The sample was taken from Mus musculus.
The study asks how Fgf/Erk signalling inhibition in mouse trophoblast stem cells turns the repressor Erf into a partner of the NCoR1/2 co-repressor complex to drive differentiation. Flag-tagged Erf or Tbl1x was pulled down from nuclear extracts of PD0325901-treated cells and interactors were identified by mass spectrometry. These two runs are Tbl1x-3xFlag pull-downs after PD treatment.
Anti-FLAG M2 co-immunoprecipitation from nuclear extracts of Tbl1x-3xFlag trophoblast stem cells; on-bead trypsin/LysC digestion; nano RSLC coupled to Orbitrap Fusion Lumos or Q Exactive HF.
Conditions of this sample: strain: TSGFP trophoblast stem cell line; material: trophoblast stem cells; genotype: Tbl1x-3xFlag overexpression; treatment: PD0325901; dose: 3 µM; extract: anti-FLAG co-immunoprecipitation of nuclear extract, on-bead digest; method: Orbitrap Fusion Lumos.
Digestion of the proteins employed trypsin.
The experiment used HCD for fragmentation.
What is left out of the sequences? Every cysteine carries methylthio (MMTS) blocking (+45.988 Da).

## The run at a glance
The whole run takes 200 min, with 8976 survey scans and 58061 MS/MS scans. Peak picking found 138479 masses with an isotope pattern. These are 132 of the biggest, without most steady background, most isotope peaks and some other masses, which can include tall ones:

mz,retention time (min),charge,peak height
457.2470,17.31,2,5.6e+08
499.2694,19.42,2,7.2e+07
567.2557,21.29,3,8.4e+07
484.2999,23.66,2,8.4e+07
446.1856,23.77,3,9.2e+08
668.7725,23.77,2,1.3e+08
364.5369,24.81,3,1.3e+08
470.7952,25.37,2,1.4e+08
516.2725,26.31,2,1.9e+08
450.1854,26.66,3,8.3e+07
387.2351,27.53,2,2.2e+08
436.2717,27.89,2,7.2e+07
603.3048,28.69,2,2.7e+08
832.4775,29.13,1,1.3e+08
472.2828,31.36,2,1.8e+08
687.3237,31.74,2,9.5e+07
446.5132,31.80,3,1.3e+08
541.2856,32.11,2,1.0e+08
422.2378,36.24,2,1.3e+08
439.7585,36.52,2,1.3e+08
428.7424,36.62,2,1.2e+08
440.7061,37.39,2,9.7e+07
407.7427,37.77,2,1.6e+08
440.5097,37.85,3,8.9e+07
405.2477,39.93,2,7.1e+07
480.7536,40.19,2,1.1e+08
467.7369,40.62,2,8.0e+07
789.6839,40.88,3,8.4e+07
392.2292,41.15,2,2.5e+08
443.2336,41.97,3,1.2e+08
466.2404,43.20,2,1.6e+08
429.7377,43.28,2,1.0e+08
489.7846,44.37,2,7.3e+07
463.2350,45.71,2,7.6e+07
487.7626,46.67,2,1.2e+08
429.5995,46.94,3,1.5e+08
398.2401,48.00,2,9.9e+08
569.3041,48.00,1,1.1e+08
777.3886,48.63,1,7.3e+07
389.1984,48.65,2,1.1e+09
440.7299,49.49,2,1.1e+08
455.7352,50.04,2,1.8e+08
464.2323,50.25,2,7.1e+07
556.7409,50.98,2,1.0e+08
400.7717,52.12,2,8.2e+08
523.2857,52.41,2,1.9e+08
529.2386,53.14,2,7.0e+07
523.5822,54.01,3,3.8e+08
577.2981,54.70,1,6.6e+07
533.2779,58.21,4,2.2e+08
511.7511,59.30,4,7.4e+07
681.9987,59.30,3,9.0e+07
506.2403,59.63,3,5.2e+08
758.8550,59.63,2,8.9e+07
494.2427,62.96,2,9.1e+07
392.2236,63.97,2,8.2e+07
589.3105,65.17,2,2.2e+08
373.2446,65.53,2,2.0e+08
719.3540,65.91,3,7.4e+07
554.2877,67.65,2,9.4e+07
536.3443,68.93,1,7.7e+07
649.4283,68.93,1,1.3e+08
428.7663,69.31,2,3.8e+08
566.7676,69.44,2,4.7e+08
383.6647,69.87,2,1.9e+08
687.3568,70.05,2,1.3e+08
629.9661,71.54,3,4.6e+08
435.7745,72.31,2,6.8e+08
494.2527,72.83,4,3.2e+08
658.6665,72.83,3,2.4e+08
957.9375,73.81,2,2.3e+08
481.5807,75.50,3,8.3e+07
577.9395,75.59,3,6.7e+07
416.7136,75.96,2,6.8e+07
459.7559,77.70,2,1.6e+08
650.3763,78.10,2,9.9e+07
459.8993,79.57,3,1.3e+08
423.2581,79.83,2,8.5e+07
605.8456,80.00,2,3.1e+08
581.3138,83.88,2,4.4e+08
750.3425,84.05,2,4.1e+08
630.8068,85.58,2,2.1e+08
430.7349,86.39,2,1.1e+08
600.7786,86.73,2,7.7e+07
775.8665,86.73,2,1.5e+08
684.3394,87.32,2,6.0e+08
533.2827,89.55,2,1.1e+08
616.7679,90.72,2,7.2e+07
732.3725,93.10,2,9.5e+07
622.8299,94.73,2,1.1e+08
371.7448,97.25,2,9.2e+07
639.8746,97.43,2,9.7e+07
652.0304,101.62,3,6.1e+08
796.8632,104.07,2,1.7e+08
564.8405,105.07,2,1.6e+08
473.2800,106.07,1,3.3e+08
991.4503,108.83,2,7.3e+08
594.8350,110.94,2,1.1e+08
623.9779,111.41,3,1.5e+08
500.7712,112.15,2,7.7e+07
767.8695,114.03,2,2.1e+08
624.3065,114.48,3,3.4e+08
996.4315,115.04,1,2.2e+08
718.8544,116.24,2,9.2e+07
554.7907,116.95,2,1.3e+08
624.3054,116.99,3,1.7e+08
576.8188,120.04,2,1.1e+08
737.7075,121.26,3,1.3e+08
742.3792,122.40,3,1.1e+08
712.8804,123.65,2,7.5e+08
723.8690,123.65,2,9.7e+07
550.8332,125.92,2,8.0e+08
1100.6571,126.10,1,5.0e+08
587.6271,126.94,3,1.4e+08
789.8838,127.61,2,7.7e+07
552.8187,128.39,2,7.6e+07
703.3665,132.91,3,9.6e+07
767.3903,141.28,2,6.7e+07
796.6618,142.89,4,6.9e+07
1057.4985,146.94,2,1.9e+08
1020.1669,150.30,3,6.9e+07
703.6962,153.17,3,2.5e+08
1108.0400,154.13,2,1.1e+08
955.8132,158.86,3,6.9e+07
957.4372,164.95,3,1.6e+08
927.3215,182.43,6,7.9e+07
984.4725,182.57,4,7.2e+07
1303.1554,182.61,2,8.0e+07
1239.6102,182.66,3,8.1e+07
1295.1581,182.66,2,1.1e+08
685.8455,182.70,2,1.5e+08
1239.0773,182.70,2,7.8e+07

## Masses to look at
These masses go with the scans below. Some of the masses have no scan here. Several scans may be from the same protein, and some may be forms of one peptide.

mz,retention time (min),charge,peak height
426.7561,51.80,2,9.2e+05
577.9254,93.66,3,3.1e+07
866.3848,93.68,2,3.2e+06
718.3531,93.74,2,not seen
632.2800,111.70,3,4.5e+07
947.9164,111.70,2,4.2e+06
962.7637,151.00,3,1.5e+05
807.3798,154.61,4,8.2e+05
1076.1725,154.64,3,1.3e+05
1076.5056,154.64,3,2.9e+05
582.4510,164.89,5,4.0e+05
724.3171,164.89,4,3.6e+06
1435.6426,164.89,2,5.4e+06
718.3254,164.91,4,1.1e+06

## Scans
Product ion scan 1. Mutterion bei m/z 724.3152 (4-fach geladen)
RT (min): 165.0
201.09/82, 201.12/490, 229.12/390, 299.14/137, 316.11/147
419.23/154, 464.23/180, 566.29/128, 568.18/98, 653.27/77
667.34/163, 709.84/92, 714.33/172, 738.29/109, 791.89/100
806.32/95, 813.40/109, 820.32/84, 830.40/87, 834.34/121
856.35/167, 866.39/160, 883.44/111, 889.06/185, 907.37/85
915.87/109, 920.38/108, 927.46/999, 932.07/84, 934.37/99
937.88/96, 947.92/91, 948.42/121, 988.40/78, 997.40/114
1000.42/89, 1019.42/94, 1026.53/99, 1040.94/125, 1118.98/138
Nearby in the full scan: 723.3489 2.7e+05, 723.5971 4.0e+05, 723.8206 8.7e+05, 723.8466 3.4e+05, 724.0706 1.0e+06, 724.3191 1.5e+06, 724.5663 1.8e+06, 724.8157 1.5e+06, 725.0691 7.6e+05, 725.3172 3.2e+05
Likeliest peptide: VEAEDLGVYYCFQGSHVPYTFGGGTK with an aluminium ion in place of three protons (+23.958 Da) (unlocalised) [about even, 40%]; else another sequence or form [about even, 60%]
Source protein: a variant or close relative of IgE L chain kappa (A0A0D5ZY64), if the peptide is right
Fragment assignments:
y(5) 419.23
y(6) 566.29
y(7) 667.34
y(8) 830.40
y(9) 927.46
y(9)^2 464.23
y(10) 1026.53
y(15)^2 791.89
y(16)^2 866.39
y(17)^2 947.92
b(2) 229.12
b(5) 568.18
b(7) 738.29
b(9) 1000.42
y(14)-17^2 709.84
a(2) 201.12
internal-EA 201.09
y(17)^2 isotope 948.42

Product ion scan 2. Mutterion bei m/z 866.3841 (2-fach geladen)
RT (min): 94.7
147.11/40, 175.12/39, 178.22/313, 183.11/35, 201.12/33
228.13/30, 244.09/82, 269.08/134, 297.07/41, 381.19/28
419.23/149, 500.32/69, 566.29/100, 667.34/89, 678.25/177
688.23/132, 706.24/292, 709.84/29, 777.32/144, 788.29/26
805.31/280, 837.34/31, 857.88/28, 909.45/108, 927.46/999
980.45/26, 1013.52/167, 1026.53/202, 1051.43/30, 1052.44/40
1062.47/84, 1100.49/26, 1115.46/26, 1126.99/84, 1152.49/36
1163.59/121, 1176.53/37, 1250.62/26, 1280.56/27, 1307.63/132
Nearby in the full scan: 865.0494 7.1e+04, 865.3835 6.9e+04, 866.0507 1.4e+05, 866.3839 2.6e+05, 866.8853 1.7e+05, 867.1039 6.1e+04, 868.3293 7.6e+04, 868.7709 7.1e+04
Likeliest peptide: CFQGSHVPYTFGGGTK [almost certain, 99%]
Source protein: a variant or close relative of IgE L chain kappa (A0A0D5ZY64)
Fragment assignments:
y(1) 147.11
y(5) 419.23
y(6) 566.29
y(7) 667.34
y(9) 927.46
y(10) 1026.53
y(11) 1163.59
y(12) 1250.62
y(13) 1307.63
b(2) 297.07
b(6) 706.24
b(7) 805.31
y(9)-18 909.45
y(14)-17^2 709.84
b(6)-18 688.23
b(7)-17 788.29
a(2) 269.08
a(6) 678.25
a(7) 777.32
internal-GSHV 381.19

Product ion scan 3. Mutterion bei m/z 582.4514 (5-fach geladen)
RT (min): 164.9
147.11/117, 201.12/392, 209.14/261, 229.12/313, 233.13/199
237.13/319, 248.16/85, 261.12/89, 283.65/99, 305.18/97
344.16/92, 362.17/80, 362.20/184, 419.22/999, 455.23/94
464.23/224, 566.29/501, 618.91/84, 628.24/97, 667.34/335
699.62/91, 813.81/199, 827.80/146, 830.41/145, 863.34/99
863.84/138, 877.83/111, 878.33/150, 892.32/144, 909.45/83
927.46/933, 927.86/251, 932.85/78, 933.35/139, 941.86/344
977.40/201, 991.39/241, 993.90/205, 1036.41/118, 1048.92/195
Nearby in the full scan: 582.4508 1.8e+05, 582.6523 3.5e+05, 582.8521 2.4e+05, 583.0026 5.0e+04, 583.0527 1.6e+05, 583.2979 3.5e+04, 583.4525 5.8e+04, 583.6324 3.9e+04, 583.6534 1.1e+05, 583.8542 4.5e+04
Likeliest peptide: VEAEDLGVYYCFQGSHVPYTFGGGTK with a calcium ion in place of two protons (+37.947 Da); the site is not settled [about even, 40%]; else another sequence or form [about even, 60%]
Source protein: a variant or close relative of IgE L chain kappa (A0A0D5ZY64), if the peptide is right
Fragment assignments:
y(1) 147.11
y(2) 248.16
y(3) 305.18
y(4) 362.20
y(5) 419.22
y(6) 566.29
y(6)^2 283.65
y(7) 667.34
y(8) 830.41
y(9) 927.46
y(9)^2 464.23
b(2) 229.12
b(16)^2 941.86
b(17)^2 991.39
y(9)-18 909.45
y(9)-18^2 455.23
b(16)-18^2 932.85
b(16)-17^2 933.35
a(2) 201.12
internal-HV-28 209.14
internal-PY-28 233.13
internal-HV 237.13
internal-PY 261.12
internal-PYT-18 344.16
internal-PYT 362.17

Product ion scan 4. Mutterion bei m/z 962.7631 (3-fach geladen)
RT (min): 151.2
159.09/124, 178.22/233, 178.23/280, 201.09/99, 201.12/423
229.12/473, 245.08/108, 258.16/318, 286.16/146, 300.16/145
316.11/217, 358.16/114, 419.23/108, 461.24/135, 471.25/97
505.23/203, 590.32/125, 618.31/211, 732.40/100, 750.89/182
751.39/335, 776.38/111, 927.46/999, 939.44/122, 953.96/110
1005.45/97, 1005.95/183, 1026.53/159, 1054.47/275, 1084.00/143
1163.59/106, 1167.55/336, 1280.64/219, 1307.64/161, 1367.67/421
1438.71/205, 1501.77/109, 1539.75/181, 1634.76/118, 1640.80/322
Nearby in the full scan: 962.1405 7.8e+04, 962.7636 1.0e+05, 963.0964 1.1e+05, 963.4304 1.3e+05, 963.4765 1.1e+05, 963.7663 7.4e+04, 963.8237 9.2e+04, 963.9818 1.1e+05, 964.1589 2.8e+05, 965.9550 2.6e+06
Likeliest peptide: VEAEDLGIYYCFQGSHVPYTFGGGTK selected as M+2 [highly likely, 90%]
Fragment assignments:
y(5) 419.23
y(9) 927.46
y(10) 1026.53
y(11) 1163.59
y(13) 1307.64
b(2) 229.12
b(3) 300.16
a(2) 201.12
internal-AED 316.11
internal-EDL 358.16
internal-VPYT 461.24

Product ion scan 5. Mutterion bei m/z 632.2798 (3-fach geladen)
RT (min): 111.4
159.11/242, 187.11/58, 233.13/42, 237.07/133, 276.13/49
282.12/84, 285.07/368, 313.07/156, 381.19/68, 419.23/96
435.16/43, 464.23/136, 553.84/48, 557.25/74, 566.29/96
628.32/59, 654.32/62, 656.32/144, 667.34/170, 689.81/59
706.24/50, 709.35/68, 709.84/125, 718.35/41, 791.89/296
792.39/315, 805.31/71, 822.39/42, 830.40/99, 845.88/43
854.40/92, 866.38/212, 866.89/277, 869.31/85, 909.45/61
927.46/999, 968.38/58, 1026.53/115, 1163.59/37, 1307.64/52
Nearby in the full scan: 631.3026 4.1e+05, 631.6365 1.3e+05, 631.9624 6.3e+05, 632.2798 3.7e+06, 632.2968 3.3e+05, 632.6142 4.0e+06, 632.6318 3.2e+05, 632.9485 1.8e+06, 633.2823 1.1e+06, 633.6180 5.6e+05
Compared with scan 2, the neutral mass is about 163.06 Da heavier. Shared peaks include scan 2's y(5), y(6), y(7), y(9), y(10), y(11) and y(13). Moved by the same mass: scan 2's b(6) to 869.31 (b(7) here), b(7) to 968.38 (b(8) here).
Likeliest peptide: YCFQGSHVPYTFGGGTK [almost certain, 99%]
Source protein: a variant or close relative of IgE L chain kappa (A0A0D5ZY64)
Fragment assignments:
y(5) 419.23
y(6) 566.29
y(7) 667.34
y(8) 830.40
y(9) 927.46
y(9)^2 464.23
y(10) 1026.53
y(11) 1163.59
y(13) 1307.64
y(13)^2 654.32
y(14)^2 718.35
y(15)^2 791.89
y(16)^2 866.38
b(2) 313.07
b(7) 869.31
b(7)^2 435.16
b(8) 968.38
y(9)-18 909.45
y(14)-18^2 709.35
y(14)-17^2 709.84
a(2) 285.07
internal-FQ 276.13
internal-GSH 282.12
internal-GSHV 381.19
y(15)^2 isotope 792.39
y(16)^2 isotope 866.89

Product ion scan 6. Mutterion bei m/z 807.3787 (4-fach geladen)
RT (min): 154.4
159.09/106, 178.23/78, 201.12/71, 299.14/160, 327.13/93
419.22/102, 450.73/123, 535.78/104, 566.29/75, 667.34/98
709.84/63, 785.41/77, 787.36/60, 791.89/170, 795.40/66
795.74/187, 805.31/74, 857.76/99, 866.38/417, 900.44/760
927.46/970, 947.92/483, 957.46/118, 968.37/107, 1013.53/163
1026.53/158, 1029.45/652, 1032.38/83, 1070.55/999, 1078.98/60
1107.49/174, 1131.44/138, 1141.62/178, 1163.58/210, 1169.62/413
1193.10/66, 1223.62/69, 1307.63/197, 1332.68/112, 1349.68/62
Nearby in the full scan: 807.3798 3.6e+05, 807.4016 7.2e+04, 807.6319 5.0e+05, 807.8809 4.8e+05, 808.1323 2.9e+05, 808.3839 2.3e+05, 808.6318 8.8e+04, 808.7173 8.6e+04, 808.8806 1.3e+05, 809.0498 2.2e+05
Compared with scan 5, this peptide measures about 1331.67 Da heavier. Shared peaks include that scan's y(6), y(7), y(9), y(10), y(11), y(13), y(15)^2 and y(16)^2.
Likeliest peptide: ISRVEAEDLGVYYCFQGSHVPYTFGGGTK [almost certain, 99%]
Source protein: a variant or close relative of IgE L chain kappa (A0A0D5ZY64)
Fragment assignments:
y(5) 419.22
y(6) 566.29
y(7) 667.34
y(9) 927.46
y(10) 1026.53
y(11) 1163.58
y(13) 1307.63
y(15)^2 791.89
y(16)^2 866.38
y(17)^2 947.92
y(18)^2 1029.45
y(19)^2 1078.98
y(20)^2 1107.49
b(2) 201.12
b(7) 785.41
b(8) 900.44
b(8)^2 450.73
b(9) 1013.53
b(10) 1070.55
b(10)^2 535.78
b(11) 1169.62
b(12) 1332.68
y(14)-17^2 709.84
a(11) 1141.62
internal-YY-28 299.14
internal-YY 327.13

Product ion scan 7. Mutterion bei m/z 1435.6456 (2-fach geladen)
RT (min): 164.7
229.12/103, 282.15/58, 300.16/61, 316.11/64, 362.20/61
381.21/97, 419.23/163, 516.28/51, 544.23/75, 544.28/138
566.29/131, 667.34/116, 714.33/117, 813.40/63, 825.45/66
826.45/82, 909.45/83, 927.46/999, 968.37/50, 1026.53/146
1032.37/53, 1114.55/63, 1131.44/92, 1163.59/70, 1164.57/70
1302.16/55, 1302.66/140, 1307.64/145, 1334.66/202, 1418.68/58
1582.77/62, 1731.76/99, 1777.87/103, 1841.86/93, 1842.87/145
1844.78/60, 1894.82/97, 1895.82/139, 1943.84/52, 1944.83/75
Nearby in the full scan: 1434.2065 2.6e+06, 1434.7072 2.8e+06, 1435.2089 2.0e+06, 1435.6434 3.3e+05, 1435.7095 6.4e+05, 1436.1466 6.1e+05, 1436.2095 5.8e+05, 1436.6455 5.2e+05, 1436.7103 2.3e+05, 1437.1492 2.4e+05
Against scan 6, this peptide measures about 356.21 Da lighter. Shared peaks include scan 6's y(5), y(6), y(7), y(9), y(10), y(11) and y(13). Shifted by that mass: scan 6's b(8) to 544.23 (b(5) here), b(10) to 714.33 (b(7) here), b(11) to 813.40 (b(8) here).
Likeliest peptide: VEAEDLGVYYCFQGSHVPYTFGGGTK [almost certain, 99%]
Source protein: a variant or close relative of IgE L chain kappa (A0A0D5ZY64)
Fragment assignments:
y(4) 362.20
y(5) 419.23
y(6) 566.29
y(7) 667.34
y(9) 927.46
y(10) 1026.53
y(11) 1163.59
y(13) 1307.64
y(15) 1582.77
y(16) 1731.76
y(17) 1894.82
b(2) 229.12
b(3) 300.16
b(5) 544.23
b(7) 714.33
b(8) 813.40
b(16) 1844.78
b(17) 1943.84
y(9)-18 909.45
y(14)-17 1418.68
b(3)-18 282.15
internal-AED 316.11
y(17) isotope 1895.82
b(17) isotope 1944.83

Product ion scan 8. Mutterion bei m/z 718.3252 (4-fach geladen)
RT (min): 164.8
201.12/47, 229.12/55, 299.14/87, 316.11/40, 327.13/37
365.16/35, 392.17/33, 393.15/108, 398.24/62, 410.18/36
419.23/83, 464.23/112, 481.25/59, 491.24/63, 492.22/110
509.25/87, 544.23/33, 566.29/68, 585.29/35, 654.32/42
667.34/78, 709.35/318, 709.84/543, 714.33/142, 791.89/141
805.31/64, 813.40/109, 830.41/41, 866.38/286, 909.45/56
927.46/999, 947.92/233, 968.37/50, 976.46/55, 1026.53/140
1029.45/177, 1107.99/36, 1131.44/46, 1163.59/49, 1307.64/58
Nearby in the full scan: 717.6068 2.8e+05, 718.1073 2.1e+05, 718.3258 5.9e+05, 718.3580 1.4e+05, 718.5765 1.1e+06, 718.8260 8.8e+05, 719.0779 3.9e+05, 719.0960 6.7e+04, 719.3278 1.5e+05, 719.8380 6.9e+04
The same neutral mass as scan 7, in a different charge state and at about the same time. Shared peaks include that scan's b(8), y(5), y(6), y(7), y(9), y(10), y(11) and y(13).
Likeliest peptide: VEAEDLGVYYCFQGSHVPYTFGGGTK [almost certain, 99%]
Source protein: a variant or close relative of IgE L chain kappa (A0A0D5ZY64)
Fragment assignments:
y(5) 419.23
y(6) 566.29
y(7) 667.34
y(8) 830.41
y(9) 927.46
y(10) 1026.53
y(11) 1163.59
y(13) 1307.64
y(13)^2 654.32
y(15)^2 791.89
y(16)^2 866.38
y(17)^2 947.92
y(18)^2 1029.45
b(2) 229.12
b(5) 544.23
b(7) 714.33
b(8) 813.40
b(9) 976.46
y(9)-18 909.45
y(14)-18^2 709.35
y(14)-17^2 709.84
a(2) 201.12
internal-YY-28 299.14
internal-AED 316.11
internal-YY 327.13
internal-QGSH 410.18

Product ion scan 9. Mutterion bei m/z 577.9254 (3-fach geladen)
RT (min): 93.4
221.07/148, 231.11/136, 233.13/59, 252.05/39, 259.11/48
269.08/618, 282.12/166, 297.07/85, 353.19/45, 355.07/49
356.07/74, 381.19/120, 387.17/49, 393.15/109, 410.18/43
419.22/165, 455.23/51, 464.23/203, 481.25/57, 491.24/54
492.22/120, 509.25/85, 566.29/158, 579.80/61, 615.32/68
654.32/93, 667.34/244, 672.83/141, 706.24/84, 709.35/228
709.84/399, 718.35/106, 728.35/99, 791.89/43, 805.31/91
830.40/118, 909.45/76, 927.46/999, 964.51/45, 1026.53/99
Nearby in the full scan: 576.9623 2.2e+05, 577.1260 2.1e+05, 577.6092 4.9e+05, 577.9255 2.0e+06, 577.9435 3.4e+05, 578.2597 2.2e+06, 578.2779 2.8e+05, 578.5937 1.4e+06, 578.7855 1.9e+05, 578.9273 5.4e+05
Same neutral mass as scan 2, at another charge. Recurring here: scan 2's b(2), b(6), b(7), y(5), y(6), y(7), y(9) and y(10).
Likeliest peptide: CFQGSHVPYTFGGGTK [almost certain, 99%]
Source protein: a variant or close relative of IgE L chain kappa (A0A0D5ZY64)
Fragment assignments:
y(5) 419.22
y(6) 566.29
y(7) 667.34
y(8) 830.40
y(9) 927.46
y(9)^2 464.23
y(10) 1026.53
y(13)^2 654.32
y(14)^2 718.35
y(15)^2 791.89
b(2) 297.07
b(6) 706.24
b(7) 805.31
y(9)-18 909.45
y(9)-18^2 455.23
y(14)-18^2 709.35
y(14)-17^2 709.84
a(2) 269.08
internal-GSH 282.12
internal-GSHV 381.19
internal-QGSH 410.18

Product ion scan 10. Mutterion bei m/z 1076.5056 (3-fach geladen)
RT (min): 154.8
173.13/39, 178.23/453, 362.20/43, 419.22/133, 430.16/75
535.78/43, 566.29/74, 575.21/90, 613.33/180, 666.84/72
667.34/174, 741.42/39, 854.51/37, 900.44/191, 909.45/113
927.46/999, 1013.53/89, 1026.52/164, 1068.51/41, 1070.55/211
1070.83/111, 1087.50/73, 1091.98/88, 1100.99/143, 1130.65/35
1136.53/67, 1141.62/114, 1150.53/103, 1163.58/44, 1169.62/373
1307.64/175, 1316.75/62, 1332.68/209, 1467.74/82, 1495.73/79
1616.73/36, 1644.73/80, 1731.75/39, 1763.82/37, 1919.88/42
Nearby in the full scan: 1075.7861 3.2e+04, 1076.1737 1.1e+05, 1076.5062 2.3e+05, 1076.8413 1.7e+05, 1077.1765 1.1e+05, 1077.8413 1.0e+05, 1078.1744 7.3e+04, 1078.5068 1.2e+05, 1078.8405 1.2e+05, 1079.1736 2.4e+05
Likeliest peptide: ISRVEAEDLGVYYCFQGSHVPYTFGGGTK selected as M+1 [almost certain, 99%]
Source protein: a variant or close relative of IgE L chain kappa (A0A0D5ZY64)
Fragment assignments:
y(4) 362.20
y(5) 419.22
y(6) 566.29
y(7) 667.34
y(9) 927.46
y(10) 1026.52
y(11) 1163.58
y(13) 1307.64
y(16) 1731.75
b(8) 900.44
b(9) 1013.53
b(10) 1070.55
b(10)^2 535.78
b(11) 1169.62
b(12) 1332.68
b(12)^2 666.84
b(13) 1495.73
b(14) 1644.73
b(16) 1919.88
b(19)^2 1100.99
b(20)^2 1150.53
y(9)-18 909.45
b(19)-18^2 1091.98
a(2) 173.13
a(11) 1141.62
a(13) 1467.74

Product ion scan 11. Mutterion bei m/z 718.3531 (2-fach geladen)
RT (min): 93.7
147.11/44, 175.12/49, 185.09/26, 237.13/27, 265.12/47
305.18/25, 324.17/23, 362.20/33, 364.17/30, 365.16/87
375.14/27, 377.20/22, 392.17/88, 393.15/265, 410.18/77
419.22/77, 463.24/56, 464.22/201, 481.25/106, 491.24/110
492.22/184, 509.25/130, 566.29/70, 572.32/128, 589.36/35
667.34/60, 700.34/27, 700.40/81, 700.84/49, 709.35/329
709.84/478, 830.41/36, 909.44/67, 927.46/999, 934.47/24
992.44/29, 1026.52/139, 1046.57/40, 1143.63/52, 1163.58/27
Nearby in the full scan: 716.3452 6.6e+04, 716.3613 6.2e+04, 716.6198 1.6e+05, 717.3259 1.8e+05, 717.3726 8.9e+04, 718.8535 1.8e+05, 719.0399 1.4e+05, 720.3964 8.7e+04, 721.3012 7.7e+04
Against scan 2, the neutral mass is about 296.06 Da lighter. Recurring here: that scan's y(1), y(5), y(6), y(7), y(9), y(10) and y(11). Moved by the same mass: that scan's b(6) to 410.18 (b(4) here), b(7) to 509.25 (b(5) here).
Likeliest peptide: QGSHVPYTFGGGTK [almost certain, 99%]
Source protein: a variant or close relative of IgE L chain kappa (A0A0D5ZY64)
Fragment assignments:
y(1) 147.11
y(3) 305.18
y(4) 362.20
y(5) 419.22
y(6) 566.29
y(7) 667.34
y(8) 830.41
y(9) 927.46
y(10) 1026.52
y(11) 1163.58
b(4) 410.18
b(5) 509.25
y(9)-18 909.44
b(4)-18 392.17
b(4)-17 393.15
b(5)-18 491.24
b(5)-17 492.22
a(5) 481.25
p-18^2 709.35
p-17^2 709.84
internal-HV 237.13
internal-YT 265.12
internal-SHV 324.17

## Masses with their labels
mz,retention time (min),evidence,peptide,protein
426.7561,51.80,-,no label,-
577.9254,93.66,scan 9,CFQGSHVPYTFGGGTK,a variant or close relative of IgE L chain kappa (A0A0D5ZY64)
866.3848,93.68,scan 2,CFQGSHVPYTFGGGTK,a variant or close relative of IgE L chain kappa (A0A0D5ZY64)
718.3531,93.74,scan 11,QGSHVPYTFGGGTK,a variant or close relative of IgE L chain kappa (A0A0D5ZY64)
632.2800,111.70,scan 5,YCFQGSHVPYTFGGGTK,a variant or close relative of IgE L chain kappa (A0A0D5ZY64)
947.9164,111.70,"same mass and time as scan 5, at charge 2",YCFQGSHVPYTFGGGTK,a variant or close relative of IgE L chain kappa (A0A0D5ZY64)
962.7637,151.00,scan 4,VEAEDLGIYYCFQGSHVPYTFGGGTK selected as M+2,-
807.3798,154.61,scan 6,ISRVEAEDLGVYYCFQGSHVPYTFGGGTK,a variant or close relative of IgE L chain kappa (A0A0D5ZY64)
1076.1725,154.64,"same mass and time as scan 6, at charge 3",ISRVEAEDLGVYYCFQGSHVPYTFGGGTK,a variant or close relative of IgE L chain kappa (A0A0D5ZY64)
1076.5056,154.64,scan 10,ISRVEAEDLGVYYCFQGSHVPYTFGGGTK selected as M+1,a variant or close relative of IgE L chain kappa (A0A0D5ZY64)
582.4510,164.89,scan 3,VEAEDLGVYYCFQGSHVPYTFGGGTK with a calcium ion in place of two protons (+37.947 Da) (unlocalised) (only a guess),"a variant or close relative of IgE L chain kappa (A0A0D5ZY64), if the peptide is right"
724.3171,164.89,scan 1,VEAEDLGVYYCFQGSHVPYTFGGGTK with an aluminium ion in place of three protons (+23.958 Da); the site is not settled (only a guess),"a variant or close relative of IgE L chain kappa (A0A0D5ZY64), if the peptide is right"
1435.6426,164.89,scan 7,VEAEDLGVYYCFQGSHVPYTFGGGTK,a variant or close relative of IgE L chain kappa (A0A0D5ZY64)
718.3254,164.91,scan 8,VEAEDLGVYYCFQGSHVPYTFGGGTK,a variant or close relative of IgE L chain kappa (A0A0D5ZY64)

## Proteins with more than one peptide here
- Scans 2, 5, 6, 7, 8, 9, 10 and 11: 5 peptides of IgE L chain kappa (A0A0D5ZY64) or of its close relatives. Scans 1 and 3 may belong here too.